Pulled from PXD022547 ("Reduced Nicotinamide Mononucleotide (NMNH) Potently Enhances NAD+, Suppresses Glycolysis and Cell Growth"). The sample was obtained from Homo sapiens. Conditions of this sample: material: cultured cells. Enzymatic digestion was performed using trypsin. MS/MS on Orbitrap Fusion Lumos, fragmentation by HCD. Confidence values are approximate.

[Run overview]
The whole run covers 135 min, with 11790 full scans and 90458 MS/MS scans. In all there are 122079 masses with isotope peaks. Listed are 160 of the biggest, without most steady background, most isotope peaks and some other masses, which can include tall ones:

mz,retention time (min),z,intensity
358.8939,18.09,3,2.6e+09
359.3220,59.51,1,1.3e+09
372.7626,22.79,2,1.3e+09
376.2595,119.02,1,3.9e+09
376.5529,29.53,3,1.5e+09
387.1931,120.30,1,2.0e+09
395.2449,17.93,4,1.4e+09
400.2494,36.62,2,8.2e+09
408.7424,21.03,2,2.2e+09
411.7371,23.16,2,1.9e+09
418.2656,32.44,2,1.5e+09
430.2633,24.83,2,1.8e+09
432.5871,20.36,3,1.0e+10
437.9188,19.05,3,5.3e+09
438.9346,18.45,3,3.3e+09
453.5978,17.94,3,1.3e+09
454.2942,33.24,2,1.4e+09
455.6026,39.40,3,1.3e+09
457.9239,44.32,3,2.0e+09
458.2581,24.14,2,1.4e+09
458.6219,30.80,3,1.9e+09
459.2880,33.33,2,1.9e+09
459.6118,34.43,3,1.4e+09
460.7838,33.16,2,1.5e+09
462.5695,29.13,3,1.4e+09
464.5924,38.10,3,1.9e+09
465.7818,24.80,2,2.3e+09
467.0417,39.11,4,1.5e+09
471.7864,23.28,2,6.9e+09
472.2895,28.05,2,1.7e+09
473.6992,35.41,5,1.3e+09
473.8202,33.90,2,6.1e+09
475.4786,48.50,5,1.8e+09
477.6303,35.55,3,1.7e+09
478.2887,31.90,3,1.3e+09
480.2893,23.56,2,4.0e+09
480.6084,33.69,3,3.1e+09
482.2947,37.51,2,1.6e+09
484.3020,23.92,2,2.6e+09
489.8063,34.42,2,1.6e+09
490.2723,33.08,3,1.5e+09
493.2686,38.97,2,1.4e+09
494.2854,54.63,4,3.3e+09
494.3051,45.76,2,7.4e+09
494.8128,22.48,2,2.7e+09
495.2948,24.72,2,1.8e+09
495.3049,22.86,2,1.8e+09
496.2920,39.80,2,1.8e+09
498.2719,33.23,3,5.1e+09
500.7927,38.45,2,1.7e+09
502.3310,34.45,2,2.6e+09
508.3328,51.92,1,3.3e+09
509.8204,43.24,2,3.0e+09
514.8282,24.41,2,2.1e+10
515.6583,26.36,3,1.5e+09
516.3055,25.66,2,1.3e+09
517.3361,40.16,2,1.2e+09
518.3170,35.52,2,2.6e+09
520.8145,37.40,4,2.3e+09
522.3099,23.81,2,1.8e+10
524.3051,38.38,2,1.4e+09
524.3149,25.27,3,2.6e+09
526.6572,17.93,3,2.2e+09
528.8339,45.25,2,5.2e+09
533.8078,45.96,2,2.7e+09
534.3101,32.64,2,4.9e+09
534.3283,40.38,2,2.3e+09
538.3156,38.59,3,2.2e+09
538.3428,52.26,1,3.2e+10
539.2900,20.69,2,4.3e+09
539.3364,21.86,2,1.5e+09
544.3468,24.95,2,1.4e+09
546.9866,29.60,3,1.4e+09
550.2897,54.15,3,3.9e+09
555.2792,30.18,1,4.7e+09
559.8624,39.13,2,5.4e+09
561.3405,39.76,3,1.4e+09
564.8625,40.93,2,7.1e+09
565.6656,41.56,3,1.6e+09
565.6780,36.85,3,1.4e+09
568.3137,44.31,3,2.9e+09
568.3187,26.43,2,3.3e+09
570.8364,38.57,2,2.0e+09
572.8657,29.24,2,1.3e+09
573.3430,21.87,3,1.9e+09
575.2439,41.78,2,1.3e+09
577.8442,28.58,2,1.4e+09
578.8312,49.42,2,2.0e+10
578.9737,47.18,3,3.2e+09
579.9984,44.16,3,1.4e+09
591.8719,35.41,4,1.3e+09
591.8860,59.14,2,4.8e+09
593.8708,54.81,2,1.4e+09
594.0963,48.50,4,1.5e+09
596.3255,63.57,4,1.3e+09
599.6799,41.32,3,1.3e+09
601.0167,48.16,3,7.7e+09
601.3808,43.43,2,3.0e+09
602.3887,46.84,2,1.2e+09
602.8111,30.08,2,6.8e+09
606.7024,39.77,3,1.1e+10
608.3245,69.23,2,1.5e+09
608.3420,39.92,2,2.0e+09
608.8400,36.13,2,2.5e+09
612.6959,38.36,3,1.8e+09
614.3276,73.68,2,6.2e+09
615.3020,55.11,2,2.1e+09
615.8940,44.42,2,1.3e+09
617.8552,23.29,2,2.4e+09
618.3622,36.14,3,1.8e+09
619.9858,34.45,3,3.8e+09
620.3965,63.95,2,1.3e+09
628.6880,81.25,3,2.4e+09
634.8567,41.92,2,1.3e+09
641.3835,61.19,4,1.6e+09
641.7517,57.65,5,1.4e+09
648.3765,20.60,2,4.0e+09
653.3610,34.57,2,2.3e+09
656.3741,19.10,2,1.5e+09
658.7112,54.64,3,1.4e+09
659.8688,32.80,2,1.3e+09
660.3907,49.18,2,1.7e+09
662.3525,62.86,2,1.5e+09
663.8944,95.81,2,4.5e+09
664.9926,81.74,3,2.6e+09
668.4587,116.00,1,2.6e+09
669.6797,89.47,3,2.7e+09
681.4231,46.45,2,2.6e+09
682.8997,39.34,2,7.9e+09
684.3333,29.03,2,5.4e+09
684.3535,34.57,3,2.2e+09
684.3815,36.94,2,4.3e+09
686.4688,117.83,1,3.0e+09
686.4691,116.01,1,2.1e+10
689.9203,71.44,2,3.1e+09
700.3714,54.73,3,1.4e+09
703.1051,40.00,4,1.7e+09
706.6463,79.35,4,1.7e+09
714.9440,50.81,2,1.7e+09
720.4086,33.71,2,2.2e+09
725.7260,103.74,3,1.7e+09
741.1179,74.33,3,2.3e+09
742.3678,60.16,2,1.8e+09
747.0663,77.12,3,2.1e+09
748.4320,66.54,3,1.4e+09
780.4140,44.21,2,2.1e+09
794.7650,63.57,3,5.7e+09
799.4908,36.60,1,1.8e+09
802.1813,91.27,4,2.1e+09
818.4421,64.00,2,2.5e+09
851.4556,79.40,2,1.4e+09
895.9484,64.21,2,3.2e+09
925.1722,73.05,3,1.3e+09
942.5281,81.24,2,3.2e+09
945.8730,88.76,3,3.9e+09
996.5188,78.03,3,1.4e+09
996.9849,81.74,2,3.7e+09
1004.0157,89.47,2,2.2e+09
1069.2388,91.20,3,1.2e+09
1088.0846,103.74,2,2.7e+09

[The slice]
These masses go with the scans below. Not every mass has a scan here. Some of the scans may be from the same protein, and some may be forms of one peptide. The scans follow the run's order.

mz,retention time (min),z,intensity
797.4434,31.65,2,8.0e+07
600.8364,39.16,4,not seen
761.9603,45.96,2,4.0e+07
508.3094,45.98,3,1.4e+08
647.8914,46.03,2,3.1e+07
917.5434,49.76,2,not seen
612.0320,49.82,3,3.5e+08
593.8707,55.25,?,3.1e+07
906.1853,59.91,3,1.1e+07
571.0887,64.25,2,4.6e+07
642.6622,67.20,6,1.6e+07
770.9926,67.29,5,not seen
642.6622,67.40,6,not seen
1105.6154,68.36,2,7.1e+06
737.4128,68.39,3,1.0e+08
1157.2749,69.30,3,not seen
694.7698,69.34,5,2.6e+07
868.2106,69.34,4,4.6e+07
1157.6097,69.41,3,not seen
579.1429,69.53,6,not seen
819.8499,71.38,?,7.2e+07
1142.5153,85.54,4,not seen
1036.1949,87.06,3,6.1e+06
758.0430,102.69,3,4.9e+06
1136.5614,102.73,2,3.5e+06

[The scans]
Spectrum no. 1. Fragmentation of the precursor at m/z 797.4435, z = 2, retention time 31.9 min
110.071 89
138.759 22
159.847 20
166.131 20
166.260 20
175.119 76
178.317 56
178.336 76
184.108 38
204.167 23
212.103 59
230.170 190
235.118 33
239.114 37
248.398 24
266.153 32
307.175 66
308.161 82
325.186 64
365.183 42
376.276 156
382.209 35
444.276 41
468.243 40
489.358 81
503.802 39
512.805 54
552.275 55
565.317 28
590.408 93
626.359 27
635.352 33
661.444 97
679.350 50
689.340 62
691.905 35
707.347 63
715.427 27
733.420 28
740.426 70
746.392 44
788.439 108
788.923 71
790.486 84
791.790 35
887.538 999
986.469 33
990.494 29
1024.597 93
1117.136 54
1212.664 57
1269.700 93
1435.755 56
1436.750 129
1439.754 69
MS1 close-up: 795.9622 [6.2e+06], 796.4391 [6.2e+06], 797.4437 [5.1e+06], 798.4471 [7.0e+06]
Identified fragments: Imm-H at 110.071 | a2 at 184.108 | b2 at 212.103 | intact tag at 230.170 | int. HP at 235.118 | int. TH at 239.114 | b3-H2O at 307.175 | b3-NH3 at 308.161 | b3 at 325.186 | b4-NH3 at 365.183 | y1 at 376.276 | b4 at 382.209 | y6++ at 444.276 | y2 at 489.358 | y7-H2O++ at 503.802 | y7++ at 512.805 | b6-H2O at 552.275 | y3 at 590.408 | y10++ at 635.352 | y4 at 661.444 | a7 at 679.350 | b7-H2O at 689.340 | b7 at 707.347 | y12++ at 740.426 | precursor-H2O++ at 788.439 | precursor-NH3++ at 788.923 | y5 at 790.486 | y6 at 887.538 | b10-H2O at 986.469 | y7 at 1024.597 | y9 at 1212.664 | y10 at 1269.700
Candidates:
1. NPLGSTHPEATLK[TMT6plex]: very strong
Protein: Lipopolysaccharide-responsive and beige-like anchor protein (LRBA, P50851)

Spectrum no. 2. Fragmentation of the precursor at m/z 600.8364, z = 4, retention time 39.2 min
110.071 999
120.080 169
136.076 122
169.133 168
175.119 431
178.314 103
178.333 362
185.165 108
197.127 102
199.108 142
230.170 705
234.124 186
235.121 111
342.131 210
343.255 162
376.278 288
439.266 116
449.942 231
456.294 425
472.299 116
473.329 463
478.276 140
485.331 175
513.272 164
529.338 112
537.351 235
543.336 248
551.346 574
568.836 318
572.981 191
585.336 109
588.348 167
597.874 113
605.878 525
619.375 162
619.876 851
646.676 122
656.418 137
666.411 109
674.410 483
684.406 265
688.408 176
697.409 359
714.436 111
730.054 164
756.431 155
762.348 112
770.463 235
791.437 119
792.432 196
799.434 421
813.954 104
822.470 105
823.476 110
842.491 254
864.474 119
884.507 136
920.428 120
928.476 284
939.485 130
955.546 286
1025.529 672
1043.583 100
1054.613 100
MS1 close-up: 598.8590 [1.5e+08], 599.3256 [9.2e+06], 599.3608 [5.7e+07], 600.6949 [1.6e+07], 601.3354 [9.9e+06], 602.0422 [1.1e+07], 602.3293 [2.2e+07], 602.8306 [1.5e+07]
Identified fragments: Imm-H at 110.071 | y1 at 175.119 | intact tag at 230.170 | int. PED at 342.131 | b1 at 343.255 | y4-NH3 at 439.266 | y4 at 456.294 | y9++ at 513.272 | b2 at 529.338 | b5++ at 551.346 | b10+++ at 572.981 | y5 at 585.336 | b6++ at 619.876 | y6 at 684.406 | b7++ at 688.408 | y7 at 799.434 | y8 at 928.476 | y9 at 1025.529
Candidates:
1. [TMT6plex]-LWNTK[TMT6plex]HHPEDVEPALR: very strong
Protein: Aldo-keto reductase family 1 member A1 (AKR1A1, P14550)

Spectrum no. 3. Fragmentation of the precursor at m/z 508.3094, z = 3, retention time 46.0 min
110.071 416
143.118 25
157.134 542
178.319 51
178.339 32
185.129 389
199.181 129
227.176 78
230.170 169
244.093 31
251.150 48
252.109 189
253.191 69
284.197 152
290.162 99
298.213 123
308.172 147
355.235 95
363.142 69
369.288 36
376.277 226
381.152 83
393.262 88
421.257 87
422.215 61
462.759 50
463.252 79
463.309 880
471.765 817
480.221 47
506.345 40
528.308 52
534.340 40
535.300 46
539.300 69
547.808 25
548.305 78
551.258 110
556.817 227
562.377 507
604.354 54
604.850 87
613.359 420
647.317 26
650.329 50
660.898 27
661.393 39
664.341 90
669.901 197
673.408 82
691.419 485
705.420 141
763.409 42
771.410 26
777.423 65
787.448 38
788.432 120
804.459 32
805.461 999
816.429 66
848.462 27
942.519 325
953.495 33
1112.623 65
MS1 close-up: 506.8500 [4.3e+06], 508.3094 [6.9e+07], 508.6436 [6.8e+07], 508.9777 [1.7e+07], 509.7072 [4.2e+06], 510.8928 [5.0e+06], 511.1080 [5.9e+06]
Identified fragments: Imm-H at 110.071 | a2 at 157.134 | b2 at 185.129 | int. IL-CO at 199.181 | int. IL at 227.176 | intact tag at 230.170 | int. NE at 244.093 | int. IH at 251.150 | int. HN at 252.109 | int. ILG at 284.197 | b3 at 298.213 | int. GIH at 308.172 | int. AILG at 355.235 | int. HNE-H2O at 363.142 | y1 at 376.277 | int. HNE at 381.152 | int. LGIH at 421.257 | int. GIHN at 422.215 | y6-H2O++ at 462.759 | y6-NH3++ at 463.252 | y2 at 463.309 | y6++ at 471.765 | int. HNEV at 480.221 | y7++ at 528.308 | y8-H2O++ at 547.808 | y8-NH3++ at 548.305 | y8++ at 556.817 | y3 at 562.377 | y9-H2O++ at 604.354 | y9-NH3++ at 604.850 | y9++ at 613.359 | y10-H2O++ at 660.898 | y10-NH3++ at 661.393 | y10++ at 669.901 | y4-H2O at 673.408 | y4 at 691.419 | y11++ at 705.420 | y5-H2O at 787.448 | y5-NH3 at 788.432 | y5 at 805.461 | y6 at 942.519 | y8 at 1112.623
Candidates:
1. LAILGIHNEVSK[TMT6plex]: very strong
Protein: Alpha-actinin-1 (ACTN1, P12814)

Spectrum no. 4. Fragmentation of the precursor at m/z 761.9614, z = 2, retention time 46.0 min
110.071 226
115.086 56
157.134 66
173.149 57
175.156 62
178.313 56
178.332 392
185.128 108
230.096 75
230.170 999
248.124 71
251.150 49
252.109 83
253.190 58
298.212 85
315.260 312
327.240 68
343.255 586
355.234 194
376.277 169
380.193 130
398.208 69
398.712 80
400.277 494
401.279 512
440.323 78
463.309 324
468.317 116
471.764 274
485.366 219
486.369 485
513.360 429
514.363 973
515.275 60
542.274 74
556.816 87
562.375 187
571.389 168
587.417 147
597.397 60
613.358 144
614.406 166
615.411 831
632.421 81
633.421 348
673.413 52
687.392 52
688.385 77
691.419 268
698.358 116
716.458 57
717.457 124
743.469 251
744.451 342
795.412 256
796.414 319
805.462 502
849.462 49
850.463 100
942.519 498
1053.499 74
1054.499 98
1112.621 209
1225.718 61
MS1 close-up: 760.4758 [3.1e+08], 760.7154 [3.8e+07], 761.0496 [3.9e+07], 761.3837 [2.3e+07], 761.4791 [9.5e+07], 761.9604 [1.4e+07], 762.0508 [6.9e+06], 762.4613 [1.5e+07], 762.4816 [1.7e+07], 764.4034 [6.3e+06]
The same neutral mass as scan 3, at another charge and at about the same time. Shared peaks include scan 3's y3, y4, y5, y6, y6++, y8, y8++ and y9++.
Identified fragments: Imm-H at 110.071 | a2 at 157.134 | b2 at 185.128 | intact tag at 230.170 | b3 at 298.212 | int. AILG at 355.234 | y1 at 376.277 | a5 at 440.323 | y2 at 463.309 | b5 at 468.317 | y6++ at 471.764 | y8++ at 556.816 | y3 at 562.375 | y9++ at 613.358 | y4-H2O at 673.413 | y4 at 691.419 | y5 at 805.462 | y6 at 942.519 | y8 at 1112.621 | y9 at 1225.718
Candidates:
1. LAILGIHNEVSK[TMT6plex]: very strong
Protein: Alpha-actinin-1 (ACTN1, P12814)

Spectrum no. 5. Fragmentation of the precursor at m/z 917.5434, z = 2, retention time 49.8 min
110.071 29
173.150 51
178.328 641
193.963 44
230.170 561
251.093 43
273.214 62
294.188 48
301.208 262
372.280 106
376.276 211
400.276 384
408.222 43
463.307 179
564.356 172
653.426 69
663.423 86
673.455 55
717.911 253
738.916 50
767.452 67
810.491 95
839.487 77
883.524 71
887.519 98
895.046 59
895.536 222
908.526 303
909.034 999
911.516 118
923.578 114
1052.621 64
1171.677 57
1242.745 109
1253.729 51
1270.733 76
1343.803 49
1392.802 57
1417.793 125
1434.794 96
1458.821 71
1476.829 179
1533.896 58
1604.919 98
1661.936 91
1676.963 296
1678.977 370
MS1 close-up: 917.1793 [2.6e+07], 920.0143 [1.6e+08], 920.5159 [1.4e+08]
Identified fragments: intact tag at 230.170 | a1 at 273.214 | b1 at 301.208 | a2 at 372.280 | y1 at 376.276 | b2 at 400.276 | y2 at 463.307 | y3 at 564.356 | b4 at 653.426 | y4 at 663.423 | y10++ at 717.911 | y11++ at 767.452 | y5 at 810.491 | a6 at 883.524 | precursor-NH3++ at 909.034 | b6 at 911.516 | y6 at 923.578 | y7 at 1052.621 | b8 at 1171.677 | a9 at 1242.745 | b9 at 1270.733 | y10-NH3 at 1417.793 | b11 at 1458.821 | y11 at 1533.896
Candidates:
1. [TMT6plex]-AVPREELFVTSK[TMT6plex]: very strong
Protein: Aldo-keto reductase family 1 member A1 (AKR1A1, P14550)

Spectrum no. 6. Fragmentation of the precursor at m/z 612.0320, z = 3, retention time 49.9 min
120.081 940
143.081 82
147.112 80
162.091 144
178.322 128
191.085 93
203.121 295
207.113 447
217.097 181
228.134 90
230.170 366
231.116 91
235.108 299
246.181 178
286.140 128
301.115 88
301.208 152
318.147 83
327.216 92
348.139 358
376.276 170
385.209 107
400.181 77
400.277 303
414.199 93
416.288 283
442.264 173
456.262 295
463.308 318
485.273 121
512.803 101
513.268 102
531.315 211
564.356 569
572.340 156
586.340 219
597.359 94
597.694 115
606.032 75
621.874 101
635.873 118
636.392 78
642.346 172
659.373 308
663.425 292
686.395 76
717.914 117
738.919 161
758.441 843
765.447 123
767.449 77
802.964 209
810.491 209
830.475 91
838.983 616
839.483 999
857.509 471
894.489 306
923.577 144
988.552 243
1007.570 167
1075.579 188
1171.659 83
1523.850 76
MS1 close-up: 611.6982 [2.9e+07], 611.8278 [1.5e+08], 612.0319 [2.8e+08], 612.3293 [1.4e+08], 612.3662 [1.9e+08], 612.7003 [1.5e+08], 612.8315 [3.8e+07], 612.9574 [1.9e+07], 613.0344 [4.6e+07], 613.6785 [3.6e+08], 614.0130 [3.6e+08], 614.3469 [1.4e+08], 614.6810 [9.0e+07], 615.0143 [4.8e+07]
The same neutral mass as scan 5, in a different charge state and at about the same time. Recurring here: scan 5's y1, y2, y3, y4, y5, y6, y10++ and y11++.
Identified fragments: Imm-F at 120.081 | intact tag at 230.170 | b1 at 301.208 | b4++ at 327.216 | y1 at 376.276 | b2 at 400.277 | b6++ at 456.262 | y2 at 463.308 | b7++ at 512.803 | y3 at 564.356 | b8++ at 586.340 | precursor-H2O+++ at 606.032 | b9++ at 635.873 | y4 at 663.425 | b10++ at 686.395 | y10++ at 717.914 | y11-H2O++ at 758.441 | b5-NH3 at 765.447 | y11++ at 767.449 | y5 at 810.491 | b6-NH3 at 894.489 | y6 at 923.577 | b7-NH3 at 1007.570 | b8 at 1171.659
Candidates:
1. [TMT6plex]-AVPREELFVTSK[TMT6plex]: very strong
Protein: Aldo-keto reductase family 1 member A1 (AKR1A1, P14550)

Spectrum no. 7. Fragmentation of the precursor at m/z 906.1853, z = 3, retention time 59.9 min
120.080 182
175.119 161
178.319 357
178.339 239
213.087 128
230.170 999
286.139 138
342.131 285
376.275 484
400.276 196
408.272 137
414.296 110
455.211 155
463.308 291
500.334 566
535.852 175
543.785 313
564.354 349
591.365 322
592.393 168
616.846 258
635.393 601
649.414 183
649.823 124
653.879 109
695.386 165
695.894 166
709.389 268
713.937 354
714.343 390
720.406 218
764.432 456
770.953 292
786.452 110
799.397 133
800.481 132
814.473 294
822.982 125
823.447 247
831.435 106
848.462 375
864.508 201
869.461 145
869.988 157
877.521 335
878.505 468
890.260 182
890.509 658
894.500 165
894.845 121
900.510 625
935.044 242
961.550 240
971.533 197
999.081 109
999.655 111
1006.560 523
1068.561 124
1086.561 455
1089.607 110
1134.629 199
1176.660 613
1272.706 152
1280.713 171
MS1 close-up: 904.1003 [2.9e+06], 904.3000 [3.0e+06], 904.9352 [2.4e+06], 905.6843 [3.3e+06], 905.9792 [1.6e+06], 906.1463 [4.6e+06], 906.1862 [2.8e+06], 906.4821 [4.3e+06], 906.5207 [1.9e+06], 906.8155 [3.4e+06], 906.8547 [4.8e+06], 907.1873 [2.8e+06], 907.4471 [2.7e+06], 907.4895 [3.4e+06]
Identified fragments: intact tag at 230.170 | y1 at 376.275 | b2 at 414.296 | b5++ at 500.334 | b6++ at 535.852 | y3 at 591.365 | b7++ at 592.393 | b8++ at 649.414 | b9++ at 713.937 | y4 at 720.406 | b10++ at 770.953 | b11++ at 814.473 | y5-NH3 at 831.435 | y5 at 848.462 | b12-NH3++ at 869.988 | b12++ at 878.505 | precursor-NH3+++ at 900.510 | b13++ at 935.044 | y6 at 961.550 | b14++ at 999.081 | b5 at 999.655 | y7 at 1089.607
Candidates:
1. [TMT6plex]-IAIK[TMT6plex]DALNENSQLQESQK[TMT6plex]: very strong
Protein: Melanoma inhibitory activity protein 2 (MIA2, Q96PC5)

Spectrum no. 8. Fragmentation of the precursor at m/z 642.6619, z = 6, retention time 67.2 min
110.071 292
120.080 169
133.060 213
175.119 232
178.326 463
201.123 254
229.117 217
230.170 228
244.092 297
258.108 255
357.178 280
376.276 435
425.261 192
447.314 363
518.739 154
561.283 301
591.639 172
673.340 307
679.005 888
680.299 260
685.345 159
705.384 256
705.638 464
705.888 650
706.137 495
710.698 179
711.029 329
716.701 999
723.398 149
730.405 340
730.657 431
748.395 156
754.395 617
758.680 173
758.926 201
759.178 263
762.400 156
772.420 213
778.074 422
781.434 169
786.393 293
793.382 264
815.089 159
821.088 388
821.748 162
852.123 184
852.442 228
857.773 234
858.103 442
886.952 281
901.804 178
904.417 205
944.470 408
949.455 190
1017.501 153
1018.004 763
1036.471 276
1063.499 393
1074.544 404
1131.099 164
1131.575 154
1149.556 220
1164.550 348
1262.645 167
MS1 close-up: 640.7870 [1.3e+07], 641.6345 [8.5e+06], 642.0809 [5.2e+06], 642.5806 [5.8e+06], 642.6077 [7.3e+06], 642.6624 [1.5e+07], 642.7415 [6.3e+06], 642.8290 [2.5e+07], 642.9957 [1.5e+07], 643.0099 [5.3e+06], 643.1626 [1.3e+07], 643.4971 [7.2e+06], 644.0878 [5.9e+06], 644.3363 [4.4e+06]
Identified fragments: Imm-H at 110.071 | Imm-F at 120.080 | y1 at 175.119 | a2 at 201.123 | b2 at 229.117 | intact tag at 230.170 | int. DQ at 244.092 | int. QE at 258.108 | b3 at 357.178 | y3 at 425.261 | b9++ at 518.739 | y12+++ at 591.639 | y14+++ at 679.005 | y5 at 685.345 | y15+++ at 716.701 | y16+++ at 754.395 | y17+++ at 778.074 | y6 at 786.393 | y18+++ at 821.088 | b15++ at 852.442 | y12++ at 886.952 | y13++ at 944.470 | y7 at 949.455 | y14++ at 1018.004 | b9 at 1036.471 | y8 at 1063.499 | y15++ at 1074.544 | y16++ at 1131.099 | b10 at 1149.556 | y9 at 1164.550 | b11 at 1262.645
Candidates:
1. IDQLEGDHQLIQEALIFDNK[TMT6plex]HTNYTMEHIR: very strong
Protein: Alpha-actinin-1 (ACTN1, P12814)

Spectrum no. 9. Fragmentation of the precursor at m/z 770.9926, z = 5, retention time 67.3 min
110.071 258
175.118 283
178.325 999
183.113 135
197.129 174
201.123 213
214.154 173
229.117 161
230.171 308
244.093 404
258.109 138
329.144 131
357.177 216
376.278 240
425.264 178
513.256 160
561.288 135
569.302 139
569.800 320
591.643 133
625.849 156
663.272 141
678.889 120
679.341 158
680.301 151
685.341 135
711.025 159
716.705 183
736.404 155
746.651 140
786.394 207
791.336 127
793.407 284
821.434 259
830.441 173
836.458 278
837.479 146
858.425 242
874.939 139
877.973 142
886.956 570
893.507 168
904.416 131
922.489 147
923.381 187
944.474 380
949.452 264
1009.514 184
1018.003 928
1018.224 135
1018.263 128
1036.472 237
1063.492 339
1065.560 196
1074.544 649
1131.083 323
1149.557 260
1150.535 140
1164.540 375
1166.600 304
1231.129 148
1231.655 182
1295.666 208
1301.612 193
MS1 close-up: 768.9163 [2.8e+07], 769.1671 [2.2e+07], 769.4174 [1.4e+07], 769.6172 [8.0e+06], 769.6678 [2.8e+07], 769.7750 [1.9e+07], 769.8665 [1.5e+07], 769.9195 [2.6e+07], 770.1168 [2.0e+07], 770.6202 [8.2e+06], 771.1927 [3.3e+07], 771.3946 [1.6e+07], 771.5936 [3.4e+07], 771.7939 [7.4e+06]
The same neutral mass as scan 8, at another charge and at about the same time. The peaks in common include that scan's y9, y12++, y12+++, y13++, y14++, y15++, y15+++ and y16++.
Identified fragments: Imm-H at 110.071 | y1 at 175.118 | a2 at 201.123 | b2 at 229.117 | intact tag at 230.171 | int. DQ at 244.093 | int. QE at 258.109 | int. QEA at 329.144 | b3 at 357.177 | y3 at 425.264 | y12+++ at 591.643 | y5 at 685.341 | y15+++ at 716.705 | y6 at 786.394 | y11-NH3++ at 821.434 | y12++ at 886.956 | y13++ at 944.474 | y7 at 949.452 | y14++ at 1018.003 | b9 at 1036.472 | y8 at 1063.492 | y15-H2O++ at 1065.560 | y15++ at 1074.544 | y16++ at 1131.083 | b10 at 1149.557 | y9 at 1164.540 | y17++ at 1166.600 | y18++ at 1231.129 | y10 at 1301.612
Candidates:
1. IDQLEGDHQLIQEALIFDNK[TMT6plex]HTNYTMEHIR: very strong
Protein: Alpha-actinin-1 (ACTN1, P12814)

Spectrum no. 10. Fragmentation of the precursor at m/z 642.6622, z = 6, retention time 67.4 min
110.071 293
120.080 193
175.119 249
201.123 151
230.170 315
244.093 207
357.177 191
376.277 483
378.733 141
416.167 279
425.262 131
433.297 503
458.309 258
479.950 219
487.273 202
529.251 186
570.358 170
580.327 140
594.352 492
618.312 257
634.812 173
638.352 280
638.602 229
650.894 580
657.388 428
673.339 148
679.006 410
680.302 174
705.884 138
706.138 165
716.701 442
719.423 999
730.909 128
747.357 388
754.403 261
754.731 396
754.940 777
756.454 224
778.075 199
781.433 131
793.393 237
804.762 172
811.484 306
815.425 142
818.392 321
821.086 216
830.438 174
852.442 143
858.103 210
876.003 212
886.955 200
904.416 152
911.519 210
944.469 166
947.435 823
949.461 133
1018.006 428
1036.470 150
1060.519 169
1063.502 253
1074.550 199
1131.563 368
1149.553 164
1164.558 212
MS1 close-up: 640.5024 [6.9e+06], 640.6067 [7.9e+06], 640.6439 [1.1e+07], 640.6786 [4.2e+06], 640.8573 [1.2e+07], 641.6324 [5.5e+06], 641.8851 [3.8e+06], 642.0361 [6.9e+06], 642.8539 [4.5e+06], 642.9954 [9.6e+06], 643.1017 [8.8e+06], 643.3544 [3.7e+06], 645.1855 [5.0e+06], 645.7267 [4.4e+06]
Same precursor as scan 8 and at about the same time. The peaks in common include that scan's y13++, y14++, y14+++, y15++, y15+++, y16+++, y17+++ and y18+++.
Identified fragments: Imm-H at 110.071 | Imm-F at 120.080 | y1 at 175.119 | a2 at 201.123 | intact tag at 230.170 | b3 at 357.177 | y3 at 425.262 | y14+++ at 679.006 | y15+++ at 716.701 | y16+++ at 754.403 | y16+++ isotope at 754.731 | y17+++ at 778.075 | y18+++ at 821.086 | b15++ at 852.442 | y12++ at 886.955 | y13++ at 944.469 | y7 at 949.461 | y14++ at 1018.006 | b9 at 1036.470 | y8 at 1063.502 | y15++ at 1074.550 | b10 at 1149.553 | y9 at 1164.558
Candidates:
1. IDQLEGDHQLIQEALIFDNK[TMT6plex]HTNYTMEHIR: very strong
Protein: Alpha-actinin-1 (ACTN1, P12814)

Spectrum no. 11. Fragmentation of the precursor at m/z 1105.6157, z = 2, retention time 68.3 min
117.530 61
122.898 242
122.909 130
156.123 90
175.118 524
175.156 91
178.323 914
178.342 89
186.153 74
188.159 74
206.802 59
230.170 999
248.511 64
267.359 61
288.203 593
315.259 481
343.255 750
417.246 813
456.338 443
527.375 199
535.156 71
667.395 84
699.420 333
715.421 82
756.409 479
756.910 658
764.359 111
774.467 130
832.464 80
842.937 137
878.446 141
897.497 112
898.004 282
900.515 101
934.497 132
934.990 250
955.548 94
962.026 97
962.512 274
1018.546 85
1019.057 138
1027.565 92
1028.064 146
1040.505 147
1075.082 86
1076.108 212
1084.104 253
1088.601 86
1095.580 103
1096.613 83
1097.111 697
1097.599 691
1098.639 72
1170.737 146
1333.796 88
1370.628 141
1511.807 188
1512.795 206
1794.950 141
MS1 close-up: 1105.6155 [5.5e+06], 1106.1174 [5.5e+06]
Identified fragments: y1 at 175.118 | intact tag at 230.170 | y2 at 288.203 | a1 at 315.259 | b1 at 343.255 | y3 at 417.246 | b2 at 456.338 | b3 at 527.375 | b8++ at 667.395 | b5 at 699.420 | b9-NH3++ at 715.421 | y10++ at 756.409 | y10++ isotope at 756.910 | y6 at 764.359 | b10++ at 774.467 | b12++ at 897.497 | y14++ at 934.497 | b13++ at 962.026 | b14++ at 1018.546 | b14++ isotope at 1019.057 | y8 at 1040.505 | precursor-H2O++ at 1096.613 | precursor-NH3++ at 1097.111 | b7 at 1170.737 | b8 at 1333.796 | y10 at 1511.807
Candidates:
1. [TMT6plex]-ILAGDK[TMT6plex]NYITMDELR: very strong
Protein: Alpha-actinin-1 (ACTN1, P12814)

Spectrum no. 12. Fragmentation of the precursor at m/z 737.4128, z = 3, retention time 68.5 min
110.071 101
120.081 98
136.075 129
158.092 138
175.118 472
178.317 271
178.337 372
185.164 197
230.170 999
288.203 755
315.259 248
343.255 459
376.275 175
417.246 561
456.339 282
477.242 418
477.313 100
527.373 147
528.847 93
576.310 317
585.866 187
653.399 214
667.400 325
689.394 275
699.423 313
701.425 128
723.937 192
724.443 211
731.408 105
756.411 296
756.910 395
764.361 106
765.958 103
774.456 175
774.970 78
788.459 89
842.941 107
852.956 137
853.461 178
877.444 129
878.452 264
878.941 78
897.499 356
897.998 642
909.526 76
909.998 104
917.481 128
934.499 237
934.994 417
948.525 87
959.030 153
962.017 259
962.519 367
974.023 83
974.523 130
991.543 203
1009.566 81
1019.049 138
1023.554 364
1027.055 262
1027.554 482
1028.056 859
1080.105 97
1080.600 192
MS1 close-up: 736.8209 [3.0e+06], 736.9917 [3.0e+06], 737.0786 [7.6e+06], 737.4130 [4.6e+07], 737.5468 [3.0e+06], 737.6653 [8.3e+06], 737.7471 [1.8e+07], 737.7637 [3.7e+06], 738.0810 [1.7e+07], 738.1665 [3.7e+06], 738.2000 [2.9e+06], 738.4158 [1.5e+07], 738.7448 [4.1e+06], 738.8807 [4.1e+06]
Same neutral mass as scan 11, at another charge and at about the same time. Shared peaks include scan 11's b12++, b13++, y1, y2, y3, y6, y10++ and y14++.
Identified fragments: Imm-Y at 136.075 | y1-NH3 at 158.092 | y1 at 175.118 | intact tag at 230.170 | y2 at 288.203 | a1 at 315.259 | b1 at 343.255 | y3 at 417.246 | b2 at 456.339 | b3 at 527.373 | b6++ at 528.847 | b7++ at 585.866 | b8++ at 667.400 | b5 at 699.423 | b9++ at 723.937 | b9++ isotope at 724.443 | precursor-H2O+++ at 731.408 | y10++ at 756.411 | y10++ isotope at 756.910 | y6 at 764.361 | b10-NH3++ at 765.958 | b10++ at 774.456 | y7 at 877.444 | b12++ at 897.499 | b12++ isotope at 897.998 | y14++ at 934.499 | y14++ isotope at 934.994 | b13++ at 962.017 | b13++ isotope at 962.519 | b14-H2O++ at 1009.566
Candidates:
1. [TMT6plex]-ILAGDK[TMT6plex]NYITMDELR: very strong
Protein: Alpha-actinin-1 (ACTN1, P12814)

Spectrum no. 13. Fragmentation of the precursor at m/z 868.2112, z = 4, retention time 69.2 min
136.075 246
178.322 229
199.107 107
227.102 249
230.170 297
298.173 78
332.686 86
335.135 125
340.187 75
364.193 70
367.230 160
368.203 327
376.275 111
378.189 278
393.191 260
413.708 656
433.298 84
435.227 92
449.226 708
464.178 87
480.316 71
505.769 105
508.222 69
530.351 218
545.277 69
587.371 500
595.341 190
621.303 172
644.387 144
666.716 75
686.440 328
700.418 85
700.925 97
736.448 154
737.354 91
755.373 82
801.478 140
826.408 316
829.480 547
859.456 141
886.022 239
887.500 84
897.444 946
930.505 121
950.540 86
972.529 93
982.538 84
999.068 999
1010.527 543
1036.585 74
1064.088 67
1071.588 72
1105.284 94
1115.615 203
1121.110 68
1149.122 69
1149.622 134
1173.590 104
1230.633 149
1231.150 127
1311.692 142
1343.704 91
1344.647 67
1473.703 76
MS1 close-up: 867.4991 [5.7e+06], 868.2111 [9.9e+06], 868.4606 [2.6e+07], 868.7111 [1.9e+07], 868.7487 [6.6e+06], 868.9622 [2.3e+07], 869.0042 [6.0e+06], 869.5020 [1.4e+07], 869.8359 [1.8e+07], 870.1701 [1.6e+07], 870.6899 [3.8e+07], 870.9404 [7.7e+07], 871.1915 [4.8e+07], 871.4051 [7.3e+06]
Identified fragments: Imm-Y at 136.075 | int. EP-CO at 199.107 | int. EP at 227.102 | intact tag at 230.170 | b3++ at 298.173 | int. YGN at 335.135 | int. PEI at 340.187 | b1 at 367.230 | y1 at 376.275 | b4++ at 378.189 | b5++ at 413.708 | y2 at 433.298 | b6++ at 449.226 | int. YGNE at 464.178 | b2 at 480.316 | b7++ at 505.769 | y3 at 530.351 | y4 at 587.371 | b3 at 595.341 | y8++ at 644.387 | y5 at 686.440 | y9++ at 700.925 | y10++ at 736.448 | b11++ at 737.354 | b4 at 755.373 | b5 at 826.408 | y12++ at 829.480 | y13++ at 886.022 | b6 at 897.444 | y7 at 930.505 | y14++ at 950.540 | a7 at 982.538 | y15++ at 999.068 | b7 at 1010.527 | y18++ at 1149.122 | y18++ isotope at 1149.622 | b8 at 1173.590 | b10 at 1344.647 | b11 at 1473.703
Candidates:
1. [TMT6plex]-HIDC[Carbamidomethyl]AAIYGNEPEIGEALK[TMT6plex]EDVGPGK[TMT6plex]: very strong
Protein: Aldo-keto reductase family 1 member A1 (AKR1A1, P14550)

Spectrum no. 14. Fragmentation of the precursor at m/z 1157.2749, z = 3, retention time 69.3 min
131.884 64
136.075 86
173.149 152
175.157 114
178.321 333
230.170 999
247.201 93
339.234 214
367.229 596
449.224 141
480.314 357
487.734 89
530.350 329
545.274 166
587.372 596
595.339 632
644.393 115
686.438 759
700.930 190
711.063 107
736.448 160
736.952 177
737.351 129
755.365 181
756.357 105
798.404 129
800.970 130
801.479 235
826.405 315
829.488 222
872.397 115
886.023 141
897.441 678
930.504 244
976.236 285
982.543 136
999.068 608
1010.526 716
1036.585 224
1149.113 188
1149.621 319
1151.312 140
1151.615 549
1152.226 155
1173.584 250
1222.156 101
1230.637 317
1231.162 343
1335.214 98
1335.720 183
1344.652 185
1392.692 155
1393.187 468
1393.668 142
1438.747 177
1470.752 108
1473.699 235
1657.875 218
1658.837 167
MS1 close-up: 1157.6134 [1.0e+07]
Same neutral mass as scan 13, at another charge and at about the same time. Shared peaks include that scan's y7, y8++, y9++, y10++, y12++, y13++, y15++ and y18++.
Identified fragments: Imm-Y at 136.075 | intact tag at 230.170 | a1 at 339.234 | b1 at 367.229 | b6++ at 449.224 | b2 at 480.314 | y3 at 530.350 | y4 at 587.372 | b3 at 595.339 | y8++ at 644.393 | y5 at 686.438 | y9++ at 700.930 | y10++ at 736.448 | y10++ isotope at 736.952 | b11++ at 737.351 | b4 at 755.365 | y11++ at 800.970 | y6 at 801.479 | b5 at 826.405 | y12++ at 829.488 | y13++ at 886.023 | b6 at 897.441 | y7 at 930.504 | y15++ at 999.068 | b7 at 1010.526 | y18++ at 1149.113 | y18++ isotope at 1149.621 | precursor-NH3+++ at 1151.615 | b8 at 1173.584 | y19-NH3++ at 1222.156 | b10 at 1344.652 | b21++ at 1392.692 | b21++ isotope at 1393.187 | b23++ at 1470.752 | b11 at 1473.699
Candidates:
1. [TMT6plex]-HIDC[Carbamidomethyl]AAIYGNEPEIGEALK[TMT6plex]EDVGPGK[TMT6plex]: very strong
Protein: Aldo-keto reductase family 1 member A1 (AKR1A1, P14550)

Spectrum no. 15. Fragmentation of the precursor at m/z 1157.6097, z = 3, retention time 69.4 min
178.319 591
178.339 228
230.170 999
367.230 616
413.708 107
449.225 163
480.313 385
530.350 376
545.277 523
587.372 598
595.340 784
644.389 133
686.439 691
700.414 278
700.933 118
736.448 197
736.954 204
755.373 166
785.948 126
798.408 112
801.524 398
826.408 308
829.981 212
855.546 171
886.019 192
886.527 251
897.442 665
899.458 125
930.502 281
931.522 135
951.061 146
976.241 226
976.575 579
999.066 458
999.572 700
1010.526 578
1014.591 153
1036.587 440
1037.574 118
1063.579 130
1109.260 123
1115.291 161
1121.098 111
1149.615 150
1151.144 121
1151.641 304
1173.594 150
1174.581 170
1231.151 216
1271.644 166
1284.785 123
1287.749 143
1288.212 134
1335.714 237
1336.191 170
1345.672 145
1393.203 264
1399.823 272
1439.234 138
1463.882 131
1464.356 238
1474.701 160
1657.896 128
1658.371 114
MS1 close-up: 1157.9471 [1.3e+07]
Relative to scan 13, the neutral mass is about 0.99 Da heavier. Shared peaks include that scan's y4, y5, y7, y8++, y9++, y10++, y13++ and y15++. Shifted by that mass, divided by the ion's charge: scan 13's b11 to 1474.701, y18++ to 1149.615.
Identified fragments: intact tag at 230.170 | b1 at 367.230 | b5++ at 413.708 | b6++ at 449.225 | b2 at 480.313 | y3 at 530.350 | y4 at 587.372 | b3 at 595.340 | y8++ at 644.389 | y5 at 686.439 | y9++ at 700.933 | y10++ at 736.448 | y10++ isotope at 736.954 | b4 at 755.373 | a5 at 798.408 | b5 at 826.408 | y13++ at 886.019 | y13++ isotope at 886.527 | b6 at 897.442 | y7 at 930.502 | y15++ at 999.066 | y15++ isotope at 999.572 | b7 at 1010.526 | y16++ at 1063.579 | y17++ at 1121.098 | y18++ at 1149.615 | b8 at 1173.594 | y19++ at 1231.151 | y8 at 1287.749 | b21++ at 1393.203 | b11 at 1474.701
Candidates:
1. [TMT6plex]-HIDC[Carbamidomethyl]AAIYGN[Deamidated]EPEIGEALK[TMT6plex]EDVGPGK[TMT6plex]: strong
Protein: Aldo-keto reductase family 1 member A1 (AKR1A1, P14550)

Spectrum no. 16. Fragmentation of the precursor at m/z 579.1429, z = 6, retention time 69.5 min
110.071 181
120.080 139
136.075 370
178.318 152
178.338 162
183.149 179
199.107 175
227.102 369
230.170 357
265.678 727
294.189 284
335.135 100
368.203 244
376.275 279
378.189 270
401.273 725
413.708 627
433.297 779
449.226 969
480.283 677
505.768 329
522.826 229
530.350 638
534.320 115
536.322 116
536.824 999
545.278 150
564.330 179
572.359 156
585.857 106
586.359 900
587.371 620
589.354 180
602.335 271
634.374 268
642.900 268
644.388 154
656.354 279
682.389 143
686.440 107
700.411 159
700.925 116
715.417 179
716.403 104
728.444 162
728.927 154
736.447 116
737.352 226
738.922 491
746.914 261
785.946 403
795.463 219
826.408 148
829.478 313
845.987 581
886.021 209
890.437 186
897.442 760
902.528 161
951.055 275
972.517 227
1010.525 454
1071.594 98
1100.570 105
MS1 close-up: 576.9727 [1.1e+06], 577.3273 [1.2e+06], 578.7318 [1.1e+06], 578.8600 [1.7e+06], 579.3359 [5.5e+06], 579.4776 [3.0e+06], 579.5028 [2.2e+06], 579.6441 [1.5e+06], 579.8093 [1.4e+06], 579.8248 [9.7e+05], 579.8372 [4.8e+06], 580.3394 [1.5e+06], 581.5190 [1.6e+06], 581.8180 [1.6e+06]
Same neutral mass as scan 13, in a different charge state and at about the same time. Recurring here: scan 13's y3, y4, y5, y8++, y9++, y10++, y12++ and y13++.
Identified fragments: Imm-H at 110.071 | Imm-Y at 136.075 | int. EP-CO at 199.107 | int. EP at 227.102 | intact tag at 230.170 | y3++ at 265.678 | y4++ at 294.189 | int. YGN at 335.135 | y1 at 376.275 | b4++ at 378.189 | b5++ at 413.708 | y2 at 433.297 | b6++ at 449.226 | b7++ at 505.768 | y3 at 530.350 | y11+++ at 534.320 | y4 at 587.371 | int. K[TMT6plex]ED at 602.335 | y8++ at 644.388 | y5 at 686.440 | y9++ at 700.925 | int. LK[TMT6plex]ED at 715.417 | y10++ at 736.447 | b11++ at 737.352 | b5 at 826.408 | y12++ at 829.478 | y13++ at 886.021 | b6 at 897.442 | b7 at 1010.525
Candidates:
1. [TMT6plex]-HIDC[Carbamidomethyl]AAIYGNEPEIGEALK[TMT6plex]EDVGPGK[TMT6plex]: very strong
Protein: Aldo-keto reductase family 1 member A1 (AKR1A1, P14550)

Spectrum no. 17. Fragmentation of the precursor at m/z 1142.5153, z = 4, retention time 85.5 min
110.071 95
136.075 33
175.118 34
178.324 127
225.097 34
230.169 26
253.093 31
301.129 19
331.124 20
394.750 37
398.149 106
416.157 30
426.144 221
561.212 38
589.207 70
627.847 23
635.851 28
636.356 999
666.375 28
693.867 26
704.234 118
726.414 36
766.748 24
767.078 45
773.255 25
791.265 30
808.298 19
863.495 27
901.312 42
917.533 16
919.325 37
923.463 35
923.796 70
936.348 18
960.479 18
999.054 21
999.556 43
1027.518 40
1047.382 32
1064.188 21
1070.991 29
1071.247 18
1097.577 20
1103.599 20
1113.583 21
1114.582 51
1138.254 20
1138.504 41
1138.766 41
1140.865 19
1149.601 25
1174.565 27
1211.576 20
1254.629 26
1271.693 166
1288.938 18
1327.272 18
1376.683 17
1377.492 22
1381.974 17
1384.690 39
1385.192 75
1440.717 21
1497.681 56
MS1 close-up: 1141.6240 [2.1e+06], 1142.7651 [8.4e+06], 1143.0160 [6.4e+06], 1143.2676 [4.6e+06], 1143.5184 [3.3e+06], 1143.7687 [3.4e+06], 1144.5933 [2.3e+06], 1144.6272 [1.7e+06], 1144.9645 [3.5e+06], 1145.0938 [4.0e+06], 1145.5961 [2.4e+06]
Identified fragments: Imm-H at 110.071 | Imm-Y at 136.075 | y1 at 175.118 | int. DH-CO at 225.097 | intact tag at 230.169 | int. DH at 253.093 | int. HY at 301.129 | int. DSQ at 331.124 | y4++ at 394.750 | a3 at 398.149 | int. DHY at 416.157 | b3 at 426.144 | a4 at 561.212 | b4 at 589.207 | y8-NH3++ at 627.847 | y8++ at 636.356 | y14+++ at 666.375 | y9++ at 693.867 | b5 at 704.234 | y16+++ at 766.748 | y16+++ isotope at 767.078 | b6-H2O at 773.255 | b6 at 791.265 | y12++ at 863.495 | b7-H2O at 901.312 | y5 at 917.533 | b7 at 919.325 | y20+++ at 923.463 | y20+++ isotope at 923.796 | y14++ at 999.054 | y14++ isotope at 999.556 | b8 at 1047.382 | y23+++ at 1064.188 | precursor-NH3++++ at 1138.254 | precursor-NH3++++ isotope at 1138.504 | y16++ at 1149.601 | y8 at 1271.693 | b11 at 1377.492 | y20++ at 1384.690 | y20++ isotope at 1385.192
Candidates:
1. [Acetyl]-MDHYDSQQTNDYMQPEEDWDRDLLLDPAWEK[TMT6plex]QQR: very strong
Protein: Alpha-actinin-1 (ACTN1, P12814)

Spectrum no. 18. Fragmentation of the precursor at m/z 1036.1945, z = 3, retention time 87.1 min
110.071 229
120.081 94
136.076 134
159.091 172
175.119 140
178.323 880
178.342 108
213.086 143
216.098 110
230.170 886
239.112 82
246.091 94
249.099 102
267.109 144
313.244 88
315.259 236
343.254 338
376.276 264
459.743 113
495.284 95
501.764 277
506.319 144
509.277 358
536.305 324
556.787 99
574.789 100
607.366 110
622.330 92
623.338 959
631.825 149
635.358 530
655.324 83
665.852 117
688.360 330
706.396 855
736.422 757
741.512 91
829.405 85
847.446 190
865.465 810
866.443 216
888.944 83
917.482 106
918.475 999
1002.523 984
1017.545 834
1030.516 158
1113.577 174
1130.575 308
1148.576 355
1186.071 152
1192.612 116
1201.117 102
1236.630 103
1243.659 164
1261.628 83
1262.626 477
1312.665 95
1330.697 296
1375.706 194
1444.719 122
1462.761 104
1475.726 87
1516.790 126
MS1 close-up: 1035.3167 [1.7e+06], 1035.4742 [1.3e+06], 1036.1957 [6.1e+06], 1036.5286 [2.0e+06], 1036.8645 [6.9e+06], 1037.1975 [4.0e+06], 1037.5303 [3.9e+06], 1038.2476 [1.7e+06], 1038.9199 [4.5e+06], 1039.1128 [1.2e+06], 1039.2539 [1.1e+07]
Identified fragments: Imm-H at 110.071 | Imm-Y at 136.076 | Imm-W at 159.091 | int. PD at 213.086 | int. SQ at 216.098 | intact tag at 230.170 | int. HE-CO at 239.112 | int. MN at 246.091 | int. HE-H2O at 249.099 | int. HE at 267.109 | a1 at 315.259 | b1 at 343.254 | y1 at 376.276 | y6++ at 501.764 | b2 at 506.319 | y2 at 536.305 | y7-H2O++ at 556.787 | a3 at 607.366 | y8++ at 622.330 | y3 at 623.338 | b3 at 635.358 | y9++ at 665.852 | b4 at 706.396 | y4 at 736.422 | y5-H2O at 847.446 | y5 at 865.465 | y12++ at 866.443 | b6 at 918.475 | y6 at 1002.523 | b7 at 1017.545 | precursor-NH3+++ at 1030.516 | y7 at 1130.575 | b8 at 1148.576 | b18++ at 1186.071 | y19++ at 1236.630 | y8 at 1243.659 | b9 at 1262.626 | y9-H2O at 1312.665 | y9 at 1330.697 | b10 at 1375.706 | b11-H2O at 1444.719 | b11 at 1462.761 | y10 at 1516.790
Candidates:
1. [TMT6plex]-IYEAPDVMNLSQWSLQHEISC[Carbamidomethyl]K[TMT6plex]: very strong
Protein: Nucleoporin SEH1 (SEH1L, Q96EE3)

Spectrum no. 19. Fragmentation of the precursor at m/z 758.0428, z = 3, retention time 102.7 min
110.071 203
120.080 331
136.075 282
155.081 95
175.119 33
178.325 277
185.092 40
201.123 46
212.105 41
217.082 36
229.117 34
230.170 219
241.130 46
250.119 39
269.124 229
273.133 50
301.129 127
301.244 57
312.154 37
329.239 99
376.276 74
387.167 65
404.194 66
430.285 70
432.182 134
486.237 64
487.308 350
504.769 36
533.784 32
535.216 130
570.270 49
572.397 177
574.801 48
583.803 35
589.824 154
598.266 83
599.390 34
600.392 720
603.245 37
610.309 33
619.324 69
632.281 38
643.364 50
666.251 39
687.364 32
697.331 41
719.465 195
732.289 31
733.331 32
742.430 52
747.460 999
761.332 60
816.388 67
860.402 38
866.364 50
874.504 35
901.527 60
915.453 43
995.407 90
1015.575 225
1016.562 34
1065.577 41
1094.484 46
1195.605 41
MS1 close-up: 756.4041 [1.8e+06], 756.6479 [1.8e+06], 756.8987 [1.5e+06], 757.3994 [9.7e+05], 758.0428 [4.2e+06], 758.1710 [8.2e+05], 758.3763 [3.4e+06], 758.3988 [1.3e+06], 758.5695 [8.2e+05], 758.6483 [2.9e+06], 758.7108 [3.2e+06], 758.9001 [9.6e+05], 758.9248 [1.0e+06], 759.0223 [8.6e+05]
Identified fragments: Imm-H at 110.071 | Imm-F at 120.080 | Imm-Y at 136.075 | int. PG at 155.081 | int. SI at 201.123 | y2-H2O at 217.082 | int. VE at 229.117 | intact tag at 230.170 | int. PGN at 269.124 | int. HY-CO at 273.133 | int. HY at 301.129 | a1 at 301.244 | b1 at 329.239 | b2 at 430.285 | b3 at 487.308 | y4 at 535.216 | a4 at 572.397 | b4 at 600.392 | y5 at 666.251 | a5 at 719.465 | b5 at 747.460 | y6-H2O at 761.332 | y7 at 866.364 | b7 at 901.527 | y8 at 995.407 | b8 at 1015.575 | y9 at 1094.484
Candidates:
1. [TMT6plex]-VTGLFPGNYVESIMHYTD: very strong
Protein: Abl interactor 1 (ABI1, Q8IZP0)

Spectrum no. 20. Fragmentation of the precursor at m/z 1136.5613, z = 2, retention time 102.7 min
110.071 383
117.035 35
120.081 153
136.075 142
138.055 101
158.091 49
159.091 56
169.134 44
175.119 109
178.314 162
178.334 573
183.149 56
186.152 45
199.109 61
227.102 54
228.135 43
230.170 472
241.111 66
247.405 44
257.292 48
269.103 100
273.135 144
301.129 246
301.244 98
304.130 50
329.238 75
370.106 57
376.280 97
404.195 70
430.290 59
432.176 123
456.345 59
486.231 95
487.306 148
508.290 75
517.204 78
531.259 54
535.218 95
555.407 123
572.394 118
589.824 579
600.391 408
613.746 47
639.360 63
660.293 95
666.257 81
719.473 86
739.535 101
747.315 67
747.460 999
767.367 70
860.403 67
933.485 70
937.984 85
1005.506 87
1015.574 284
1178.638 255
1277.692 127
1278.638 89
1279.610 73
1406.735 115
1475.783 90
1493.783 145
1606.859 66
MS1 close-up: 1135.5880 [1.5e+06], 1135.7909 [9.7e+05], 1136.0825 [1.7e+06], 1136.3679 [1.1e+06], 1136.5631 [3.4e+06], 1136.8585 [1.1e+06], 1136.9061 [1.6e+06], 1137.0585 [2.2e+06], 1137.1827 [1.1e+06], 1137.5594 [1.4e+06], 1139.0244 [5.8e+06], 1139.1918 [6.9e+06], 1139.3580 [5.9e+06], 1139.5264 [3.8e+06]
Same neutral mass as scan 19, in a different charge state and at about the same time. The peaks in common include scan 19's b1, b2, b3, b4, b5, b8, y4 and y5.
Identified fragments: Imm-H at 110.071 | Imm-F at 120.081 | Imm-Y at 136.075 | intact tag at 230.170 | int. HY-CO at 273.135 | int. HY at 301.129 | a1 at 301.244 | b1 at 329.238 | b2 at 430.290 | b3 at 487.306 | y4-H2O at 517.204 | int. PGNYV at 531.259 | y4 at 535.218 | a4 at 572.394 | b4 at 600.391 | int. PGNYVE at 660.293 | y5 at 666.257 | b5 at 747.460 | b15++ at 937.984 | b8 at 1015.574 | b9 at 1178.638 | b10 at 1277.692 | b11 at 1406.735 | b12-H2O at 1475.783 | b12 at 1493.783 | b13 at 1606.859
Candidates:
1. [TMT6plex]-VTGLFPGNYVESIMHYTD: very strong
Protein: Abl interactor 1 (ABI1, Q8IZP0)

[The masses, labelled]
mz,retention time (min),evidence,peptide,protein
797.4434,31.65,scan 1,NPLGSTHPEATLK[TMT6plex],LRBA
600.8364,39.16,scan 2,[TMT6plex]-LWNTK[TMT6plex]HHPEDVEPALR,AKR1A1
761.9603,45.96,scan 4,LAILGIHNEVSK[TMT6plex],ACTN1
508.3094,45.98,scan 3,LAILGIHNEVSK[TMT6plex],ACTN1
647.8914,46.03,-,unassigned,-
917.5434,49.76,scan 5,[TMT6plex]-AVPREELFVTSK[TMT6plex],AKR1A1
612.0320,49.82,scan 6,[TMT6plex]-AVPREELFVTSK[TMT6plex],AKR1A1
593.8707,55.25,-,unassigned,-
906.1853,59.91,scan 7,[TMT6plex]-IAIK[TMT6plex]DALNENSQLQESQK[TMT6plex],MIA2
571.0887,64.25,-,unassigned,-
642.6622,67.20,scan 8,IDQLEGDHQLIQEALIFDNK[TMT6plex]HTNYTMEHIR,ACTN1
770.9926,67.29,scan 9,IDQLEGDHQLIQEALIFDNK[TMT6plex]HTNYTMEHIR,ACTN1
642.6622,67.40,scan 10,IDQLEGDHQLIQEALIFDNK[TMT6plex]HTNYTMEHIR,ACTN1
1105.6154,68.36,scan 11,[TMT6plex]-ILAGDK[TMT6plex]NYITMDELR,ACTN1
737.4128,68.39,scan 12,[TMT6plex]-ILAGDK[TMT6plex]NYITMDELR,ACTN1
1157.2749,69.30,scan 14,[TMT6plex]-HIDC[Carbamidomethyl]AAIYGNEPEIGEALK[TMT6plex]EDVGPGK[TMT6plex],AKR1A1
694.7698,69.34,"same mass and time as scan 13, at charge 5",[TMT6plex]-HIDC[Carbamidomethyl]AAIYGNEPEIGEALK[TMT6plex]EDVGPGK[TMT6plex],AKR1A1
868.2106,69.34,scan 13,[TMT6plex]-HIDC[Carbamidomethyl]AAIYGNEPEIGEALK[TMT6plex]EDVGPGK[TMT6plex],AKR1A1
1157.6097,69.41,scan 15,[TMT6plex]-HIDC[Carbamidomethyl]AAIYGN[Deamidated]EPEIGEALK[TMT6plex]EDVGPGK[TMT6plex],AKR1A1
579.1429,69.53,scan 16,[TMT6plex]-HIDC[Carbamidomethyl]AAIYGNEPEIGEALK[TMT6plex]EDVGPGK[TMT6plex],AKR1A1
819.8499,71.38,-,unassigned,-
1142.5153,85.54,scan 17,[Acetyl]-MDHYDSQQTNDYMQPEEDWDRDLLLDPAWEK[TMT6plex]QQR,ACTN1
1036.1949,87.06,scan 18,[TMT6plex]-IYEAPDVMNLSQWSLQHEISC[Carbamidomethyl]K[TMT6plex],SEH1L
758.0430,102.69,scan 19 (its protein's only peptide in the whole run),[TMT6plex]-VTGLFPGNYVESIMHYTD,ABI1 (rests on one peptide)
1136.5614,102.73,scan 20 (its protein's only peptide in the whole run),[TMT6plex]-VTGLFPGNYVESIMHYTD,ABI1 (rests on one peptide)

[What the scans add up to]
- Scans 2, 5, 6, 13, 14, 15 and 16: 3 peptides of Aldo-keto reductase family 1 member A1 (AKR1A1, P14550). These scans cover residues 43-96 of its 325 residues.
- Scans 3, 4, 8, 9, 10, 11, 12 and 17: 4 peptides of Alpha-actinin-1 (ACTN1, P12814). These scans cover residues 1-34, 566-577, 685-714 and 835-849 of its 892 residues.